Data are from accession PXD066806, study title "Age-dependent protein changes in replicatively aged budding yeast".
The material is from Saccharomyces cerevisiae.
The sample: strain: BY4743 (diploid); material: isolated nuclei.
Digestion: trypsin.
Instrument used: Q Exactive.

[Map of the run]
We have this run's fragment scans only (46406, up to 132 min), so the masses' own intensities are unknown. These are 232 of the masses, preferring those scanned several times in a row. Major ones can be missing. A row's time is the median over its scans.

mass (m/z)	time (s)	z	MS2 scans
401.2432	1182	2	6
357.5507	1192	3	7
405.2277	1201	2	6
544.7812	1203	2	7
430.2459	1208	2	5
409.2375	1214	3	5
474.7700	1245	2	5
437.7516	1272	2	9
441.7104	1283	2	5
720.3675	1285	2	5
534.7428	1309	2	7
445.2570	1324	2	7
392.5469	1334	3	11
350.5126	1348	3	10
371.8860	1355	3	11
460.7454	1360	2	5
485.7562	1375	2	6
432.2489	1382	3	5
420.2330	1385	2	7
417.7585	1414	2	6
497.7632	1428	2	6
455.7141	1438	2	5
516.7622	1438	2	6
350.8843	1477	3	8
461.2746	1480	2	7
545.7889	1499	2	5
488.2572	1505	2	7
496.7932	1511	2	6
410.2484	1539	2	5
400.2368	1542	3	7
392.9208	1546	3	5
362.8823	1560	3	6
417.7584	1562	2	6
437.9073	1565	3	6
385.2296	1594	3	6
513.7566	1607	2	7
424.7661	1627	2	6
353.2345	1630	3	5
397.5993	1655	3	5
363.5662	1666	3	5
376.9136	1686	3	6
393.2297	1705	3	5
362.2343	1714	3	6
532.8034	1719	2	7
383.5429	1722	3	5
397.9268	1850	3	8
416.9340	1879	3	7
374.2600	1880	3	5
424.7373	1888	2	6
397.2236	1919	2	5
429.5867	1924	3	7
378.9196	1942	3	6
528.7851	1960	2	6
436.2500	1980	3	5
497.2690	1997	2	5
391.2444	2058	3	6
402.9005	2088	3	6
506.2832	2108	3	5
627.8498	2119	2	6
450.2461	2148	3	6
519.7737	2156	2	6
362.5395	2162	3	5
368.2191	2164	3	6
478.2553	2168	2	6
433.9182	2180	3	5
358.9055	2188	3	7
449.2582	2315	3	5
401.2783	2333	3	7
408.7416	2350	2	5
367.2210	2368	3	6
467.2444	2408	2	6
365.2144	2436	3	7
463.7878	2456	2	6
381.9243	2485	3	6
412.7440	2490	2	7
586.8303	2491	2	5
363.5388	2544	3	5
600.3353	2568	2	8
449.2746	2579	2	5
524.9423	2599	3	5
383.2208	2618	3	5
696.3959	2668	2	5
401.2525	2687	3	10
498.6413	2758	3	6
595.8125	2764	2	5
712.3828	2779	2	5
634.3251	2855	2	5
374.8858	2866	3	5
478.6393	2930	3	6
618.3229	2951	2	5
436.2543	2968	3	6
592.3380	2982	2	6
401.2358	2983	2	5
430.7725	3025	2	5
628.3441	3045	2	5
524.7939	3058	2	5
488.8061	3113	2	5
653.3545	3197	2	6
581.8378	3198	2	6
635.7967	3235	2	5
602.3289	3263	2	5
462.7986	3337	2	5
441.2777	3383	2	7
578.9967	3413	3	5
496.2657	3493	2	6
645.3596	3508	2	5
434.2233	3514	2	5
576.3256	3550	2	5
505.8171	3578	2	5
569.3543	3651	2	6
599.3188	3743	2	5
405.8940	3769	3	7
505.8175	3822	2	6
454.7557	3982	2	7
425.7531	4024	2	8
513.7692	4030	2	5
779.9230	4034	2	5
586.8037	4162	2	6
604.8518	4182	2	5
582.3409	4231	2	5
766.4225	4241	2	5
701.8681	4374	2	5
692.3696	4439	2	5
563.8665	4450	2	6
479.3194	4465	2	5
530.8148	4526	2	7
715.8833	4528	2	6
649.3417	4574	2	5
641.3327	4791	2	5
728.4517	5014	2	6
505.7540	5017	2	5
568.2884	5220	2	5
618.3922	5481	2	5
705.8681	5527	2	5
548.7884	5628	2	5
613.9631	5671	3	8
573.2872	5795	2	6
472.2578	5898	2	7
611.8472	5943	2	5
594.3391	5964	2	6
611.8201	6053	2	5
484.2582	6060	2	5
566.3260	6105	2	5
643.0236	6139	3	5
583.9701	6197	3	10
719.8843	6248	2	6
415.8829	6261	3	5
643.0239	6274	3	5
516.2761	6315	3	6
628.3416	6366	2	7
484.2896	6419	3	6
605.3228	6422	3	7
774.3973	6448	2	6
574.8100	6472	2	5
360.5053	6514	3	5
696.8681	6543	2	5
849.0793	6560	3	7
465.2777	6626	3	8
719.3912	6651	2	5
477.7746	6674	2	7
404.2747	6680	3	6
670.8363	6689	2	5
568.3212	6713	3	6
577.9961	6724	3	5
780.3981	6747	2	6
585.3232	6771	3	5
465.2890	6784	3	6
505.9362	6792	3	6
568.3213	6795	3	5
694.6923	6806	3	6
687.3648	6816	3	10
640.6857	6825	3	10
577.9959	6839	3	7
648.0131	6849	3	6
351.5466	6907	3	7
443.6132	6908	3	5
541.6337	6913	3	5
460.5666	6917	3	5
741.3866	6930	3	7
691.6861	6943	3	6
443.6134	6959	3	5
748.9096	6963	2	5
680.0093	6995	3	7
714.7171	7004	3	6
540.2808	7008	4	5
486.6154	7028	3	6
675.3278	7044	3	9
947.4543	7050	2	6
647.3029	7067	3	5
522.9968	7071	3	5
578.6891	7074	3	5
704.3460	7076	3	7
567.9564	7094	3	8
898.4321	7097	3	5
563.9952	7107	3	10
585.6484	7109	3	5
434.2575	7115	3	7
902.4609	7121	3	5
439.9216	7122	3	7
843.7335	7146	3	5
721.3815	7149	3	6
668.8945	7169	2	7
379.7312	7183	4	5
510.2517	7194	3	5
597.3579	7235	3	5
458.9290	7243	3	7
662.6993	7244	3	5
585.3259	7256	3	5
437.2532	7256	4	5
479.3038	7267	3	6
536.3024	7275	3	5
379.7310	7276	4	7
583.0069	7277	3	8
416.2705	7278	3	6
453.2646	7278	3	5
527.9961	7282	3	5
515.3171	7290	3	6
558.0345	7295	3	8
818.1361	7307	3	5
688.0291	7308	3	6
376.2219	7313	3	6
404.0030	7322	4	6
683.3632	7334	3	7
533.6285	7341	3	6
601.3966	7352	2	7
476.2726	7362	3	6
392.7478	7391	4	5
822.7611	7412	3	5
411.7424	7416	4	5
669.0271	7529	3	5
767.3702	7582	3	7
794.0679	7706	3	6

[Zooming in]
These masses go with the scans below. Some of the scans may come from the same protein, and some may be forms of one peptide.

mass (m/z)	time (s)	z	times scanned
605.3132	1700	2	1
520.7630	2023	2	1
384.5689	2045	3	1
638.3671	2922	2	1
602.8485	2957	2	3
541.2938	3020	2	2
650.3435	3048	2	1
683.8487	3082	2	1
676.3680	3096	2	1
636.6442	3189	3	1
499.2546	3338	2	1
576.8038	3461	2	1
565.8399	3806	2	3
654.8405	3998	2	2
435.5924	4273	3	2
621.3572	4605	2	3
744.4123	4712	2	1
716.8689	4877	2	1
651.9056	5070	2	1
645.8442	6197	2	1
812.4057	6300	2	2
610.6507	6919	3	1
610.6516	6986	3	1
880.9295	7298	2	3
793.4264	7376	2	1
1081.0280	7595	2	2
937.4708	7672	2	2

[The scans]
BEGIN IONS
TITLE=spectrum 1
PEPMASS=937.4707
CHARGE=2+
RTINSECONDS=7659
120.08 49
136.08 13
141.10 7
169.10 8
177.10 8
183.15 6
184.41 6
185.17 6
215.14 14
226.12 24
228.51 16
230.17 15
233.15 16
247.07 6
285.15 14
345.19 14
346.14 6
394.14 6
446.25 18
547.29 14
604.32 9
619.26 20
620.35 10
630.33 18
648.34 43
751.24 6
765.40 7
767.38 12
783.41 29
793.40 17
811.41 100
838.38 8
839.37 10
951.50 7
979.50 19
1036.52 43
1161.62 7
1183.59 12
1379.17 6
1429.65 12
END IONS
Marked peaks:
y2 +TL	233.15
b2 +[+229.1629]-TD	446.25
b3 +T	547.29
b4 +T	648.34
b5 +Y	811.41
b7 +PA	979.50
b8 +G	1036.52
b9 +F	1183.59
b11 +MD	1429.65
y2-H2O	215.14
b4-H2O	630.33
b5-H2O	793.40
a4	620.35
a5	783.41
a7	951.50
int PA-CO	141.10
int PA	169.10
int PAG	226.12
int MD	247.07
int MDV	346.14
int FMD	394.14
int PAGFMD	619.26
imm F	120.08
imm Y	136.08
cleaved tag	230.17
Peptide matches:
#1 [+229.1629]-TDTTYPAGFMDVITL 99%

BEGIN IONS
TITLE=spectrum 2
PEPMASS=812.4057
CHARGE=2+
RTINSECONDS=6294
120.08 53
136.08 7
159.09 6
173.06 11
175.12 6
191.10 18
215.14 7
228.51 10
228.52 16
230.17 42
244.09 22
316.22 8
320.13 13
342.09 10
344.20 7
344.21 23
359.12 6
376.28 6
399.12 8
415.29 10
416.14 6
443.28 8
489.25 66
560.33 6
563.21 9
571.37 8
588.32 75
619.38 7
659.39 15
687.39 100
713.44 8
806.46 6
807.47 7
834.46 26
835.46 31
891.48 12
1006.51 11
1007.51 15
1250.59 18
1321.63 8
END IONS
Marked peaks:
y2 +TA	191.10
y12	1250.59
b3 +[+229.1629]-GSD	489.25
b4 +V	588.32
b5 +V	687.39
b6 +F	834.46
b7 +G	891.48
b8 +D	1006.51
a4	560.33
a5	659.39
a6	806.46
int GD	173.06
int LT	215.14
int DQ	244.09
int FGD	320.13
int DQD	359.12
int GDQD	416.14
imm F	120.08
cleaved tag	230.17
a6 isotope	807.47
Peptide matches:
#1 [+229.1629]-GSDVVFGDQDALTA 99%

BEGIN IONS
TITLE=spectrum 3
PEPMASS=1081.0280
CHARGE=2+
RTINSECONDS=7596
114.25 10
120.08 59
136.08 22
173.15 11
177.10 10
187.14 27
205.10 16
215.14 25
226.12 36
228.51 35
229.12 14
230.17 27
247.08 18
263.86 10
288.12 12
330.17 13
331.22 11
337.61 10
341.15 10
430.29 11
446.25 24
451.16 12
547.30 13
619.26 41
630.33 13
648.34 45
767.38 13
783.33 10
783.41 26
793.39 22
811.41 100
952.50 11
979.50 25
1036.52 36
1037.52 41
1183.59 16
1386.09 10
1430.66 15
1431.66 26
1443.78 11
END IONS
Against scan 1, the neutral mass is about 287.11 Da heavier. Shared peaks include scan 1's b2, b3, b4, b5, b7, b8 and b9.
Marked peaks:
b1 +[+229.1629]-T	331.22
b2 +D	446.25
b3 +T	547.30
b4 +T	648.34
b5 +Y	811.41
b7 +PA	979.50
b8 +G	1036.52
b9 +F	1183.59
y3-H2O	288.12
b4-H2O	630.33
b5-H2O	793.39
int GF-CO	177.10
int IT-CO	187.14
int GF	205.10
int IT	215.14
int PAG	226.12
int LD	229.12
int MD	247.08
int TLD	330.17
int GFMD	451.16
int PAGFMD	619.26
imm F	120.08
imm Y	136.08
cleaved tag	230.17
b8 isotope	1037.52
Peptide matches:
#1 [+229.1629]-TDTTYPAGFMDVITLDAT 90%

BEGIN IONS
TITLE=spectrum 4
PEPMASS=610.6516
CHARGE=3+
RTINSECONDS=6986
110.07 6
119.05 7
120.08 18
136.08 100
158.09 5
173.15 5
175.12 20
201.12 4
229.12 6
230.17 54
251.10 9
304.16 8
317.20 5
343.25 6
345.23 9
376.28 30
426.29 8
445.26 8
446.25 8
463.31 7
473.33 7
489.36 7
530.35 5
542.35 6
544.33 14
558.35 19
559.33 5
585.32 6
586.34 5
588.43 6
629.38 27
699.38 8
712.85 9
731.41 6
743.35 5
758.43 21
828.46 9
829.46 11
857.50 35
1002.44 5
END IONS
Marked peaks:
y1 +R	175.12
y2 +E	304.16
y8	1002.44
b2 +[+229.1629]-TD	446.25
b3 +I	559.33
b8++	585.32
b10++ +LD	699.38
y1-NH3	158.09
cleaved tag	230.17
Peptide matches:
#1 [+229.1629]-TDIIRPEDLDEER 90%

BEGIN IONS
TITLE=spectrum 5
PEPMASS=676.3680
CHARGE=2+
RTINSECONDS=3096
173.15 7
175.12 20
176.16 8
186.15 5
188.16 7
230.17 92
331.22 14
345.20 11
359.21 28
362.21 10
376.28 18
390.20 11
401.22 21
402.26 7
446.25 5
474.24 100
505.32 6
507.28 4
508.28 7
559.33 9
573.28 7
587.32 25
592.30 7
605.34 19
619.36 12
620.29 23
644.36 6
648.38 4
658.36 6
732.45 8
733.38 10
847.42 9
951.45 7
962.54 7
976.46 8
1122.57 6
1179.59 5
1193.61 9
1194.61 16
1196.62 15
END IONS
Marked peaks:
y1 +K[+229.1629]	376.28
y2 +E	505.32
y3 +N	619.36
y4 +I	732.45
y6 +TE	962.54
b1 +[+229.1629]-C[+57.0215]	390.20
b3 +TE	620.29
b4 +I	733.38
b5 +N	847.42
b6 +E	976.46
a1	362.21
a3	592.30
cleaved tag	230.17
Peptide matches:
#1 [+229.1629]-C[+57.0215]TEINEK[+229.1629] 98%

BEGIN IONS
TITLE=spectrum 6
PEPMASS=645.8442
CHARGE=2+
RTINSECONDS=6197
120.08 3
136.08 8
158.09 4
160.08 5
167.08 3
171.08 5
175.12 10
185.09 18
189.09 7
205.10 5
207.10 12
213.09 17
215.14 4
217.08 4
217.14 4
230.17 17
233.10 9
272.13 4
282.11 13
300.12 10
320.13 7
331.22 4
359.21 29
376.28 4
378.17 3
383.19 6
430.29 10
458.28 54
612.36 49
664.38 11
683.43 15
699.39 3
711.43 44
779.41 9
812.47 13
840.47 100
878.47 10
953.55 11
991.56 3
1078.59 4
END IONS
Marked peaks:
y2 +TS	207.10
b1 +[+229.1629]-E	359.21
b2 +V	458.28
b4 +PG	612.36
b5 +V	711.43
b6 +E	840.47
b7 +I	953.55
y2-H2O	189.09
y3-H2O	320.13
a1	331.22
a2	430.29
a5	683.43
a6	812.47
int MT-CO	205.10
int MT	233.10
int PGVE	383.19
cleaved tag	230.17
Peptide matches:
#1 [+229.1629]-EVPGVEIMTS 99%

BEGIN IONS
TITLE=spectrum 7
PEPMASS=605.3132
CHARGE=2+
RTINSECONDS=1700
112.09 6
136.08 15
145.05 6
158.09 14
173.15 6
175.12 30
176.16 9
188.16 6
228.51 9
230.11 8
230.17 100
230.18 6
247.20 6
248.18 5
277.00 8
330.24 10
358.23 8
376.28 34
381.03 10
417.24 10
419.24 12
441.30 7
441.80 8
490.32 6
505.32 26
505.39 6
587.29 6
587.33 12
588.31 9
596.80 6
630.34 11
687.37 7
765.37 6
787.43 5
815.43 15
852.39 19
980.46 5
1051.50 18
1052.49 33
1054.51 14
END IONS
Marked peaks:
y1 +R	175.12
y8	765.37
y9 +S	852.39
b1 +[+229.1629]-Q	358.23
b5	630.34
b6 +G	687.37
b7 +Q	815.43
y1-NH3	158.09
a1	330.24
a7	787.43
precursor-NH3++	596.80
imm R-NH3	112.09
imm Y	136.08
cleaved tag	230.17
Peptide matches:
#1 [+229.1629]-QSGGAGQYGR 99%

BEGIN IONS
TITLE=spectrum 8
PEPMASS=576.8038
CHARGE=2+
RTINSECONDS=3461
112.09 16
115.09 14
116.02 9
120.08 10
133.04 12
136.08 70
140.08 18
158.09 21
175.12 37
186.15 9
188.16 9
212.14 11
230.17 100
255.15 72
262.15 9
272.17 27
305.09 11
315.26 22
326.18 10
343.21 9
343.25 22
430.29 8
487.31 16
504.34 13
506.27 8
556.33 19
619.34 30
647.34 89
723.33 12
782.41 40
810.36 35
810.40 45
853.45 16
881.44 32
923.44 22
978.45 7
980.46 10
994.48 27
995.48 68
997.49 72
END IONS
Marked peaks:
y1 +R	175.12
y2 +P	272.17
y3 +A	343.21
y4 +Y	506.27
y6 +GC[+57.0215]	723.33
y7 +S	810.36
b1 +[+229.1629]-L	343.25
b2 +S	430.29
b3 +G	487.31
b4 +C[+57.0215]	647.34
b5 +Y	810.40
b6 +A	881.44
y1-NH3	158.09
y2-NH3	255.15
y3-NH3	326.18
a1	315.26
a4	619.34
a5	782.41
a6	853.45
int SGC[+57.0215]	305.09
imm R-NH3	112.09
imm C(cam)	133.04
imm Y	136.08
cleaved tag	230.17
Peptide matches:
#1 [+229.1629]-LSGC[+57.0215]YAPR 99%

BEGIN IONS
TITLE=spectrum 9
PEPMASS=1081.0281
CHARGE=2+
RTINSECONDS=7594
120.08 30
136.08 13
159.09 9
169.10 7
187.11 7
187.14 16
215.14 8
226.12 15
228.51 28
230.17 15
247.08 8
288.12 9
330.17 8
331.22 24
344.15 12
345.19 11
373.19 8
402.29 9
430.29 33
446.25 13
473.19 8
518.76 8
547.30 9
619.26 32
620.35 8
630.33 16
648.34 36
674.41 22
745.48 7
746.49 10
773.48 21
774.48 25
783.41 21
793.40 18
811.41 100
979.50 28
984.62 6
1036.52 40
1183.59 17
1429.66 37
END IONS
Same precursor as scan 3 and at about the same time. Recurring here: that scan's b1, b2, b3, b4, b5, b7, b8 and b9.
Marked peaks:
b1 +[+229.1629]-T	331.22
b2 +D	446.25
b3 +T	547.30
b4 +T	648.34
b5 +Y	811.41
b7 +PA	979.50
b8 +G	1036.52
b9 +F	1183.59
b11 +MD	1429.66
y3-H2O	288.12
b4-H2O	630.33
b5-H2O	793.40
a4	620.35
a5	783.41
int PA	169.10
int IT-CO	187.14
int IT	215.14
int PAG	226.12
int MD	247.08
int TLD	330.17
int PAGF	373.19
int PAGFMD	619.26
imm F	120.08
imm Y	136.08
cleaved tag	230.17
Peptide matches:
#1 [+229.1629]-TDTTYPAGFMDVITLDAT 99%

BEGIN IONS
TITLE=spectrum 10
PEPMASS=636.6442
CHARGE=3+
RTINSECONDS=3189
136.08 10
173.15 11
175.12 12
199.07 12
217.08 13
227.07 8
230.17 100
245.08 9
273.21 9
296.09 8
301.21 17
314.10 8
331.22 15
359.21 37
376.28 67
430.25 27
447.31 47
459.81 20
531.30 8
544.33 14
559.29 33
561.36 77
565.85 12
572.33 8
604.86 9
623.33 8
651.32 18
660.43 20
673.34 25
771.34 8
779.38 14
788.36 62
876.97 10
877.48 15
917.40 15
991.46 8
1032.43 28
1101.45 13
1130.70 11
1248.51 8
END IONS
Marked peaks:
y1 +K[+229.1629]	376.28
y2 +A	447.31
y3 +N	561.36
y4 +V	660.43
b1 +[+229.1629]-E	359.21
b2 +A	430.25
b3 +E	559.29
b4 +N	673.34
b5 +D	788.36
b6 +E	917.40
b7 +D	1032.43
b9 +SE	1248.51
y3-NH3	544.33
b5-NH3	771.34
b8-H2O	1101.45
a1	331.22
a3	531.30
int SE-H2O	199.07
int SE	217.08
int DE-H2O	227.07
int DE	245.08
cleaved tag	230.17
Peptide matches:
#1 [+229.1629]-EAENDEDSEVNAK[+229.1629] 99%
Further peaks fit a co-eluting peptide: [+229.1629]-EYEQPDANK[+229.1629]K[+229.1629]/3 at m/z 637.02, with b3 651.32, b4 779.38, b6 991.46, y6 1130.70

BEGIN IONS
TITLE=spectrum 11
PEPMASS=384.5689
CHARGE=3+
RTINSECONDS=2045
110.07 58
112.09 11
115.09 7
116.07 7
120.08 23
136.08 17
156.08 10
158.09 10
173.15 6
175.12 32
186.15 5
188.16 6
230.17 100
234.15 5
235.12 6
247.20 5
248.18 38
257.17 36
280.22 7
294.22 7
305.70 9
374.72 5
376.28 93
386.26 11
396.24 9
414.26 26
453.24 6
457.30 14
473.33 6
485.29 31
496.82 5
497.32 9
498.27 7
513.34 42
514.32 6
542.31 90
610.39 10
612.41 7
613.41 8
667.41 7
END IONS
Marked peaks:
y1 +K[+229.1629]	376.28
y2 +H	513.34
y2++	257.17
y3 +P	610.39
y3++	305.70
y4 +G	667.41
b2 +[+229.1629]-PS	414.26
b3 +A	485.29
b4 +G	542.31
b2-H2O	396.24
a2	386.26
a3	457.30
a4	514.32
int PH	235.12
imm H	110.07
cleaved tag	230.17
Peptide matches:
#1 [+229.1629]-PSAGPHK[+229.1629] 95%

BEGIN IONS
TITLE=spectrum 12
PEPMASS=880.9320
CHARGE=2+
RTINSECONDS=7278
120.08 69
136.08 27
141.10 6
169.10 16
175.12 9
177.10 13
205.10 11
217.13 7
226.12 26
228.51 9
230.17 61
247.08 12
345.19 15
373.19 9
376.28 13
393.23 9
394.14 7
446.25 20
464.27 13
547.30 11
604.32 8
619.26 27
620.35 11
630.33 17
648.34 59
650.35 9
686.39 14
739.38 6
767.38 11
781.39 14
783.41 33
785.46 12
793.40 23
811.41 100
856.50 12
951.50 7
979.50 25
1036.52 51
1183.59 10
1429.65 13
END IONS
Against scan 1, the neutral mass is about 113.08 Da lighter. The peaks in common include that scan's b2, b3, b4, b5, b7, b8, b9 and b11.
Marked peaks:
b2 +[+229.1629]-TD	446.25
b3 +T	547.30
b4 +T	648.34
b5 +Y	811.41
b7 +PA	979.50
b8 +G	1036.52
b9 +F	1183.59
b11 +MD	1429.65
b4-H2O	630.33
b5-H2O	793.40
a4	620.35
a5	783.41
a7	951.50
int PA-CO	141.10
int PA	169.10
int GF-CO	177.10
int GF	205.10
int PAG	226.12
int MD	247.08
int PAGF	373.19
int FMD	394.14
int PAGFMD	619.26
imm F	120.08
imm Y	136.08
cleaved tag	230.17
Peptide matches:
#1 [+229.1629]-TDTTYPAGFMDVIT 99%

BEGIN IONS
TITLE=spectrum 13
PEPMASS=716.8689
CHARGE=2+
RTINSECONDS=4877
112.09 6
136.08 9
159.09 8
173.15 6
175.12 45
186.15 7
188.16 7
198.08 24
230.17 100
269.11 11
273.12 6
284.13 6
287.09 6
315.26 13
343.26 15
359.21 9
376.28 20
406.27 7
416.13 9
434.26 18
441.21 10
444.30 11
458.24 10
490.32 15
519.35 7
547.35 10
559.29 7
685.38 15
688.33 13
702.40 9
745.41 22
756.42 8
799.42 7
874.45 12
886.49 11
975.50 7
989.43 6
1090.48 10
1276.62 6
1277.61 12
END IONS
Marked peaks:
y1 +R	175.12
y4 +PAD	458.24
y5 +T	559.29
y6 +E	688.33
y8 +WD	989.43
y9 +T	1090.48
b1 +[+229.1629]-L	343.26
b2 +T	444.30
b4 +WD	745.41
b5 +E	874.45
b6 +T	975.50
y2-NH3	273.12
y4-NH3	441.21
a1	315.26
int PAD	284.13
imm R-NH3	112.09
imm W	159.09
cleaved tag	230.17
Peptide matches:
#1 [+229.1629]-LTWDETPADR 99%

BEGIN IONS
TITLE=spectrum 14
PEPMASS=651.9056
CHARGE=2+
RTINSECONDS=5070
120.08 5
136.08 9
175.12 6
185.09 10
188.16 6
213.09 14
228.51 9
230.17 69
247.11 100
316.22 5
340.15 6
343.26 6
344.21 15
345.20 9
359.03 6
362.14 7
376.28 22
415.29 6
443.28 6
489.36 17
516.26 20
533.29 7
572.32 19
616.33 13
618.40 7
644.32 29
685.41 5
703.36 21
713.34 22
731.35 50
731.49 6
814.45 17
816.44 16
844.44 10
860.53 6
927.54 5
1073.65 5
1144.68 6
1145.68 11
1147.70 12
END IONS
Marked peaks: -
Peptide matches: no peptide assigned

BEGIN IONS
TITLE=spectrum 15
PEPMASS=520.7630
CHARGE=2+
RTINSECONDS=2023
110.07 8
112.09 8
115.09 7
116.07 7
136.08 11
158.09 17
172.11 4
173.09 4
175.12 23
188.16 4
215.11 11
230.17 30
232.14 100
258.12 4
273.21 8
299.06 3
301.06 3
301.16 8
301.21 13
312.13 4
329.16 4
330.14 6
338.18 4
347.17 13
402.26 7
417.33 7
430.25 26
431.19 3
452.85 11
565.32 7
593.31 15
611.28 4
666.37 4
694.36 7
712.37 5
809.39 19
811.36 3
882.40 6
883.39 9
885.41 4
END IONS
Marked peaks: -
Peptide matches: unidentified

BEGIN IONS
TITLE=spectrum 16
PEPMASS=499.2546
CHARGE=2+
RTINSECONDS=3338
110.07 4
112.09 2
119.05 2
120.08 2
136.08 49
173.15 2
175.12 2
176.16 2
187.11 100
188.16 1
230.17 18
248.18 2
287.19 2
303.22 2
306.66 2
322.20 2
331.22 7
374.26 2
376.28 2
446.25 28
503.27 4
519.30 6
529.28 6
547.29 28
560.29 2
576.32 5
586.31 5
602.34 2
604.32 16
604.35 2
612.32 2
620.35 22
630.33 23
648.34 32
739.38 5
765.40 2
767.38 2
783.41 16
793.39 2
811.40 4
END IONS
Compared with scan 12, the neutral mass is about 763.35 Da lighter. The peaks in common include scan 12's b2, b3, b4 and b5.
Marked peaks:
y2 +PA	187.11
b1 +[+229.1629]-T	331.22
b2 +D	446.25
b3 +T	547.29
b4 +T	648.34
b5 +Y	811.40
b3-H2O	529.28
b4-H2O	630.33
b5-H2O	793.39
a1	303.22
a3	519.30
a4	620.35
a5	783.41
imm Y	136.08
cleaved tag	230.17
Peptide matches:
#1 [+229.1629]-TDTTYPA 95%

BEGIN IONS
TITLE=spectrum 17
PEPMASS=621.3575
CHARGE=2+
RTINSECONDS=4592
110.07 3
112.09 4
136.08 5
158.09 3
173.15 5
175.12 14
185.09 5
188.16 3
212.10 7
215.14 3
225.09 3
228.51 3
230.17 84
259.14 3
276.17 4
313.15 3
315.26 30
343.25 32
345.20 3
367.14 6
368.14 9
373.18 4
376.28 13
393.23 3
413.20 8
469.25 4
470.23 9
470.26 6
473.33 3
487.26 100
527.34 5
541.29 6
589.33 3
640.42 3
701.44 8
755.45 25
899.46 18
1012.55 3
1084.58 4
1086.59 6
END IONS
Marked peaks:
y1 +R	175.12
y2 +T	276.17
y4 +PN	487.26
y8	899.46
b1 +[+229.1629]-L	343.25
b3 +PS	527.34
b4 +I	640.42
b5 +D	755.45
y1-NH3	158.09
y2-NH3	259.14
y3-NH3	373.18
y4-H2O	469.25
y4-NH3	470.23
a1	315.26
int PS	185.09
int PN	212.10
int PNT	313.15
int PSID	413.20
imm R-NH3	112.09
cleaved tag	230.17
Peptide matches:
#1 [+229.1629]-LPSIDPNTR 99%

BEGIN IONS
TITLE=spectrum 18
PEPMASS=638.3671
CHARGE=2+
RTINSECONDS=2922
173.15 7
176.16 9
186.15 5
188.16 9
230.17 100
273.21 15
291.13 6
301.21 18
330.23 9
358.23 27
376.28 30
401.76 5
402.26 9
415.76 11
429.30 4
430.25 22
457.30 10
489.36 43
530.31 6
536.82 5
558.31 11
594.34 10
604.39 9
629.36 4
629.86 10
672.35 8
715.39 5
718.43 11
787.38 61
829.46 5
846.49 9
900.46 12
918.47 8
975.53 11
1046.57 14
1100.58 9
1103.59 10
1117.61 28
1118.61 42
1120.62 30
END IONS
Marked peaks:
y1 +K[+229.1629]	376.28
y2 +L	489.36
y3 +D	604.39
y4 +N	718.43
y5 +Q	846.49
y6 +E	975.53
b1 +[+229.1629]-A	301.21
b2 +E	430.25
b3 +Q	558.31
b4 +N	672.35
b5 +D	787.38
b6 +L	900.46
y5-NH3	829.46
a1	273.21
a2	402.26
a3	530.31
precursor-H2O++	629.36
precursor-NH3++	629.86
cleaved tag	230.17
Peptide matches:
#1 [+229.1629]-AEQNDLK[+229.1629] 99%

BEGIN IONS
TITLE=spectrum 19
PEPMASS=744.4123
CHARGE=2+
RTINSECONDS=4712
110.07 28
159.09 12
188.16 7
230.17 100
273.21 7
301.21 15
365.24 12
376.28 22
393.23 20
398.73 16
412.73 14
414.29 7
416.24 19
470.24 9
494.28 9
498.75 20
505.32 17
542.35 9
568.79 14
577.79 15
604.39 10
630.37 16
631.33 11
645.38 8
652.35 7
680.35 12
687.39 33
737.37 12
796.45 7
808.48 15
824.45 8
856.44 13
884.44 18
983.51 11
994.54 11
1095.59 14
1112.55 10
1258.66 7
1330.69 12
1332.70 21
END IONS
Marked peaks:
y1 +K[+229.1629]	376.28
y2 +E	505.32
y3 +V	604.39
y5 +GF	808.48
y7 +GE	994.54
y8 +T	1095.59
b1 +[+229.1629]-Y	393.23
b2 +T	494.28
b4 +GE	680.35
b5 +G	737.37
b6 +F	884.44
b7 +V	983.51
b8 +E	1112.55
a1	365.24
a4	652.35
a6	856.44
cleaved tag	230.17
Peptide matches:
#1 [+229.1629]-YTGEGFVEK[+229.1629] 99%

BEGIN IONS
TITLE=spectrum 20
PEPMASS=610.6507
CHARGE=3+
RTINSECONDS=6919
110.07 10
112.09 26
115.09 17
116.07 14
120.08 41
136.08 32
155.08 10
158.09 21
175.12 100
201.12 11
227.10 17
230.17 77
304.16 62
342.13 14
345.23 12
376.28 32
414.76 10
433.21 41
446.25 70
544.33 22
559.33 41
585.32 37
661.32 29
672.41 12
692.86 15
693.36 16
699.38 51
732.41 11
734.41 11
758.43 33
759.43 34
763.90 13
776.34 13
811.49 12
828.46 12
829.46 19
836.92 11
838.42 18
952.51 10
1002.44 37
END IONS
Same precursor as scan 4. Shared peaks include that scan's b2, b3, b8++, b10++, y1, y2 and y8.
Marked peaks:
y1 +R	175.12
y2 +E	304.16
y3 +E	433.21
y5 +LD	661.32
y6 +D	776.34
y8 +PE	1002.44
y11++ +IIR	692.86
b2 +[+229.1629]-TD	446.25
b3 +I	559.33
b4 +I	672.41
b5++ +R	414.76
b8++ +PED	585.32
b10++ +LD	699.38
b11++ +E	763.90
y1-NH3	158.09
b5-NH3	811.49
int PE	227.10
int PED	342.13
imm R-NH3	112.09
cleaved tag	230.17
y11++ isotope	693.36
Peptide matches:
#1 [+229.1629]-TDIIRPEDLDEER 99%

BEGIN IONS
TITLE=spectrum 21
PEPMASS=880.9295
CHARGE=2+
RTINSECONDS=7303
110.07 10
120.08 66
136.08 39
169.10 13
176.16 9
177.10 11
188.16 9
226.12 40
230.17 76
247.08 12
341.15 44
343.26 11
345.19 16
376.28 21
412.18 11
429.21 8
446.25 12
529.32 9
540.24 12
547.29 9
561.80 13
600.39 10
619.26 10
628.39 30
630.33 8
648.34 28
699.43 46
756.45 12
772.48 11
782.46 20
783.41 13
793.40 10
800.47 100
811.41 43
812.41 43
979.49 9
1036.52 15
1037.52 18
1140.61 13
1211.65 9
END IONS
The same precursor as scan 12 and at about the same time. The peaks in common include scan 12's b2, b3, b4, b5, b7 and b8.
Marked peaks:
b2 +[+229.1629]-TD	446.25
b3 +T	547.29
b4 +T	648.34
b5 +Y	811.41
b7 +PA	979.49
b8 +G	1036.52
b4-H2O	630.33
b5-H2O	793.40
a5	783.41
int PAG	226.12
int PAGFMD	619.26
imm F	120.08
imm Y	136.08
cleaved tag	230.17
b5 isotope	812.41
b8 isotope	1037.52
Peptide matches:
#1 [+229.1629]-TDTTYPAGFMDVIT 80%
#2 something unlisted 20%

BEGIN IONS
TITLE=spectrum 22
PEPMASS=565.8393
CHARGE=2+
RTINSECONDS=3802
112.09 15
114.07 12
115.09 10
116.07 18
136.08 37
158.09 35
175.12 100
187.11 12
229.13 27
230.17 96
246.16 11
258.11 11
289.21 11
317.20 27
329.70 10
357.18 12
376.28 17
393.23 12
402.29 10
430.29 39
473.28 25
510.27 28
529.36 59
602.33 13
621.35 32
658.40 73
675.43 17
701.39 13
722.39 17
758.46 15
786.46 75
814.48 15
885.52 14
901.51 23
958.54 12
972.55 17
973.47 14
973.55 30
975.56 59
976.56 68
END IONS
Marked peaks:
y1 +R	175.12
y2 +A	246.16
y4 +QV	473.28
y5 +E	602.33
y6 +V	701.39
y7 +L	814.48
b1 +[+229.1629]-S	317.20
b2 +L	430.29
b3 +V	529.36
b4 +E	658.40
b5 +Q	786.46
b6 +V	885.52
y1-NH3	158.09
y2-NH3	229.13
a1	289.21
a2	402.29
a5	758.46
int EQ	258.11
int VEQ	357.18
imm R-NH3	112.09
cleaved tag	230.17
Peptide matches:
#1 [+229.1629]-SLVEQVAR 99%

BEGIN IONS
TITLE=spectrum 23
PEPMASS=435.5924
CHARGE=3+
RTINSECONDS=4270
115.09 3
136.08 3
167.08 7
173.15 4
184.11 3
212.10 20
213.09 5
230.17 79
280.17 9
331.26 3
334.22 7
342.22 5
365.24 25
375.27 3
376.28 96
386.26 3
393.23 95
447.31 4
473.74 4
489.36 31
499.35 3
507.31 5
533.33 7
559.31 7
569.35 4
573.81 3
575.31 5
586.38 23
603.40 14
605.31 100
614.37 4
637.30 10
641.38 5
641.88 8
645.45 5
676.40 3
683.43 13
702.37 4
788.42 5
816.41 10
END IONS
Marked peaks:
y1 +K[+229.1629]	376.28
y2 +I	489.36
y3 +N	603.40
b1 +[+229.1629]-Y	393.23
b3 +PD	605.31
b4 +P	702.37
b5 +N	816.41
y3-NH3	586.38
y4-NH3	683.43
y4-NH3++	342.22
a1	365.24
a5	788.42
int PN-CO	184.11
int PN	212.10
int PD	213.09
imm Y	136.08
cleaved tag	230.17
Peptide matches:
#1 [+229.1629]-YPDPNIK[+229.1629] 99%

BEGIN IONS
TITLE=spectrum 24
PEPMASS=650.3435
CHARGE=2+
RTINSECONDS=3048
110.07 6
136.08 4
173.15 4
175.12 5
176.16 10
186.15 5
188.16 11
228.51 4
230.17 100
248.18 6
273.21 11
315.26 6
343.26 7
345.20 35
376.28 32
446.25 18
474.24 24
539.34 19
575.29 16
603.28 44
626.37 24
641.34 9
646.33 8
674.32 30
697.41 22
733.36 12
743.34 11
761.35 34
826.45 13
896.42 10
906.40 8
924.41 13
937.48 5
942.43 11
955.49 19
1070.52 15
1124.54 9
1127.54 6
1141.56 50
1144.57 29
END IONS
Marked peaks:
y1 +K[+229.1629]	376.28
y2 +Y	539.34
y3 +S	626.37
y4 +A	697.41
y5 +E	826.45
y6 +E	955.49
b1 +[+229.1629]-D	345.20
b2 +E	474.24
b3 +E	603.28
b4 +A	674.32
b5 +S	761.35
b6 +Y	924.41
y6-H2O	937.48
b5-H2O	743.34
b6-H2O	906.40
a2	446.25
a3	575.29
a4	646.33
a5	733.36
a6	896.42
precursor-H2O++	641.34
imm Y	136.08
cleaved tag	230.17
Peptide matches:
#1 [+229.1629]-DEEASYK[+229.1629] 99%

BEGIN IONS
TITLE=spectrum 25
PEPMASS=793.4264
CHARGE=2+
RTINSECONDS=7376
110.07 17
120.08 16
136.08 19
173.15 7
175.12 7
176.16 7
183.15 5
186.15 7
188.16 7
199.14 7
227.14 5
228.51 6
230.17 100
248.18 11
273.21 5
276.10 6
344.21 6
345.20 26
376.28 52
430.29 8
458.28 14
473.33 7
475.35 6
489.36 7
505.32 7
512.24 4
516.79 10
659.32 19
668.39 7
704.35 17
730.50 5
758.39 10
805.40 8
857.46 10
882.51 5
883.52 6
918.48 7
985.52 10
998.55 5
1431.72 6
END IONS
Marked peaks:
y1 +K[+229.1629]	376.28
y2 +E	505.32
y3 +Y	668.39
y5 +TL	882.51
b1 +[+229.1629]-D	345.20
b2 +L	458.28
b4 +MD	704.35
b5 +T	805.40
b6 +L	918.48
a2	430.29
imm Y	136.08
cleaved tag	230.17
y5 isotope	883.52
Peptide matches:
#1 [+229.1629]-DLMDTLYEK[+229.1629] 99%

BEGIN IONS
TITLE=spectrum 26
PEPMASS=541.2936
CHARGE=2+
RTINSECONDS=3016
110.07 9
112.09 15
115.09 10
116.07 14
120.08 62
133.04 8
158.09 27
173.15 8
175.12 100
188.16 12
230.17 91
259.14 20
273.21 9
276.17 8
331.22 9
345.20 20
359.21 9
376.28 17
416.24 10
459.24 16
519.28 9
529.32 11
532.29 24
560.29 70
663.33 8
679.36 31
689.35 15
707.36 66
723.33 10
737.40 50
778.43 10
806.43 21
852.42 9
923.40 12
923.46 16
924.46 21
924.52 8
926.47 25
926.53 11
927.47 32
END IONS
Marked peaks:
y1 +R	175.12
y2 +T	276.17
y6	737.40
b1 +[+229.1629]-D	345.20
b2 +N	459.24
b3 +T	560.29
b4 +F	707.36
b5 +V	806.43
y1-NH3	158.09
y2-NH3	259.14
b4-H2O	689.35
a4	679.36
a5	778.43
precursor-H2O++	532.29
imm R-NH3	112.09
imm F	120.08
cleaved tag	230.17
Peptide matches:
#1 [+229.1629]-DNTFVTR 99%

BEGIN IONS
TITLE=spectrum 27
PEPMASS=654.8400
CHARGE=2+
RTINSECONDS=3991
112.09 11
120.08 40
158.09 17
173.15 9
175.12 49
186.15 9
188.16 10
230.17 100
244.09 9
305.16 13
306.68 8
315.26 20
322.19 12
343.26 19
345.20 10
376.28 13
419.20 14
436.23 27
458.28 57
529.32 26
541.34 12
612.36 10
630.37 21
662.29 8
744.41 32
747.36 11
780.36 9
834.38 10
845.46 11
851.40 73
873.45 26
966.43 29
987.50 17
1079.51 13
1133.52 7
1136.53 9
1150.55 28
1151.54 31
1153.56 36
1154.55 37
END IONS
Marked peaks:
y1 +R	175.12
y2 +F	322.19
y3 +N	436.23
y6 +TNE	780.36
y7 +A	851.40
y8 +D	966.43
b1 +[+229.1629]-L	343.26
b2 +D	458.28
b3 +A	529.32
b4 +T	630.37
b5 +N	744.41
b6 +E	873.45
b7 +N	987.50
y1-NH3	158.09
y2-NH3	305.16
y3-NH3	419.20
y5-NH3	662.29
b4-H2O	612.36
a1	315.26
a6	845.46
int NE	244.09
imm R-NH3	112.09
imm F	120.08
cleaved tag	230.17
Peptide matches:
#1 [+229.1629]-LDATNENFR 99%

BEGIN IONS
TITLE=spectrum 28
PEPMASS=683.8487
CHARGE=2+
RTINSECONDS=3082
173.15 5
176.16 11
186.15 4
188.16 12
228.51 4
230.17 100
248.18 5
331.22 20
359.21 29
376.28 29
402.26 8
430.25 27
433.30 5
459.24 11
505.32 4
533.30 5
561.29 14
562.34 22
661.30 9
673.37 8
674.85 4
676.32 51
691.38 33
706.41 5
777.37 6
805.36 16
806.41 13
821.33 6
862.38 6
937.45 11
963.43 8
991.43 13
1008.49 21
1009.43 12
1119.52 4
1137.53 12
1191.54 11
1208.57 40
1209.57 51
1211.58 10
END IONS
Marked peaks:
y1 +K[+229.1629]	376.28
y2 +E	505.32
y3 +G	562.34
y4 +E	691.38
y5 +D	806.41
y6 +M	937.45
y7 +A	1008.49
b1 +[+229.1629]-E	359.21
b2 +A	430.25
b3 +M	561.29
b4 +D	676.32
b5 +E	805.36
b6 +G	862.38
b7 +E	991.43
y4-H2O	673.37
a1	331.22
a2	402.26
a3	533.30
a5	777.37
a7	963.43
precursor-H2O++	674.85
cleaved tag	230.17
Peptide matches:
#1 [+229.1629]-EAMDEGEK[+229.1629] 99%

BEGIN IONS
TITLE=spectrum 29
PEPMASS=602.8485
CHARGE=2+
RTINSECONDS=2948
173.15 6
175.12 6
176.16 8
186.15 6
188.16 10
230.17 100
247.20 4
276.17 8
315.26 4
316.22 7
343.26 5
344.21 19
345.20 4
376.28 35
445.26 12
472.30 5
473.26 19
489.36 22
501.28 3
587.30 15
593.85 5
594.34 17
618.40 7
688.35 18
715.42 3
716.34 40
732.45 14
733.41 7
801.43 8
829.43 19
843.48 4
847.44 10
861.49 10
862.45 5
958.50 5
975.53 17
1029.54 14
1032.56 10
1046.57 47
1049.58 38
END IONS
Marked peaks:
y1 +K[+229.1629]	376.28
y2 +I	489.36
y3 +E	618.40
y5 +NE	861.49
b2 +[+229.1629]-GG	344.21
b4 +NE	587.30
b5 +E	716.34
b6 +I	829.43
y5-H2O	843.48
a2	316.22
a5	688.35
a6	801.43
precursor-H2O++	593.85
precursor-NH3++	594.34
cleaved tag	230.17
Peptide matches:
#1 [+229.1629]-GGNEEIK[+229.1629] 60%
#2 something unlisted 40%

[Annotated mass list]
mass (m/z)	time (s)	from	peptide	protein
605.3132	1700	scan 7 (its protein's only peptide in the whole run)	[+229.1629]-QSGGAGQYGR	MEF1 (rests on one peptide)
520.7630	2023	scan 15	unknown	-
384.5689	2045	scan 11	[+229.1629]-PSAGPHK[+229.1629]	RPS4B
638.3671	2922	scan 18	[+229.1629]-AEQNDLK[+229.1629]	GCD11
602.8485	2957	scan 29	[+229.1629]-GGNEEIK[+229.1629] (uncertain)	-
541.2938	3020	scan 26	[+229.1629]-DNTFVTR	RPS4B
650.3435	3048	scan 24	[+229.1629]-DEEASYK[+229.1629]	RPS4B
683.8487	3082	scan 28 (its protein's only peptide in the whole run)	[+229.1629]-EAMDEGEK[+229.1629]	THI20 (rests on one peptide)
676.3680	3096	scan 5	[+229.1629]-C[+57.0215]TEINEK[+229.1629]	GCD11
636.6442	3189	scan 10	[+229.1629]-EAENDEDSEVNAK[+229.1629]	ESF1
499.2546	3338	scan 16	[+229.1629]-TDTTYPA	RPS4B
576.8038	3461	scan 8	[+229.1629]-LSGC[+57.0215]YAPR	RPS4B
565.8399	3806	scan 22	[+229.1629]-SLVEQVAR	NOG1
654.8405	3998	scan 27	[+229.1629]-LDATNENFR	RPS4B
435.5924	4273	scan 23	[+229.1629]-YPDPNIK[+229.1629]	RPS4B
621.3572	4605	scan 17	[+229.1629]-LPSIDPNTR	NOG1
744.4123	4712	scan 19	[+229.1629]-YTGEGFVEK[+229.1629]	NOG1
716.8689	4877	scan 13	[+229.1629]-LTWDETPADR	ESF1
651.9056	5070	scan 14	unknown	-
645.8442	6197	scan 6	[+229.1629]-EVPGVEIMTS	NOG1
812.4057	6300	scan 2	[+229.1629]-GSDVVFGDQDALTA	NOG1
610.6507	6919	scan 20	[+229.1629]-TDIIRPEDLDEER	NOG1
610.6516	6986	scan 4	[+229.1629]-TDIIRPEDLDEER	NOG1
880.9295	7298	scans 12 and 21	[+229.1629]-TDTTYPAGFMDVIT	RPS4B
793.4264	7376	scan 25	[+229.1629]-DLMDTLYEK[+229.1629]	NOG1
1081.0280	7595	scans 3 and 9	[+229.1629]-TDTTYPAGFMDVITLDAT	RPS4B
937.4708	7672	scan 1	[+229.1629]-TDTTYPAGFMDVITL	RPS4B

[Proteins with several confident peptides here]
- Scans 1, 3, 8, 9, 11, 12, 16, 23, 24, 26 and 27: 10 peptides of Small ribosomal subunit protein eS4B (RPS4B, P0CX36). These scans cover residues 23-37, 78-100, 116-122, 149-155 and 215-221 of its 261 residues. Scan 21 may belong here too.
- Scans 2, 4, 6, 17, 19, 20, 22 and 25: 7 peptides of Nucleolar GTP-binding protein 1 (NOG1, Q02892). These scans cover residues 52-60, 80-88, 103-110, 160-168, 290-302, 311-320 and 562-575 of its 647 residues.
- Scans 5 and 18: 2 peptides of Eukaryotic translation initiation factor 2 subunit gamma (GCD11, P32481). These scans cover residues 382-388 and 492-498 of its 527 residues.
- Scans 10 and 13: 2 peptides of Pre-rRNA-processing protein ESF1 (ESF1, Q06344). These scans cover residues 79-91 and 334-343 of its 628 residues.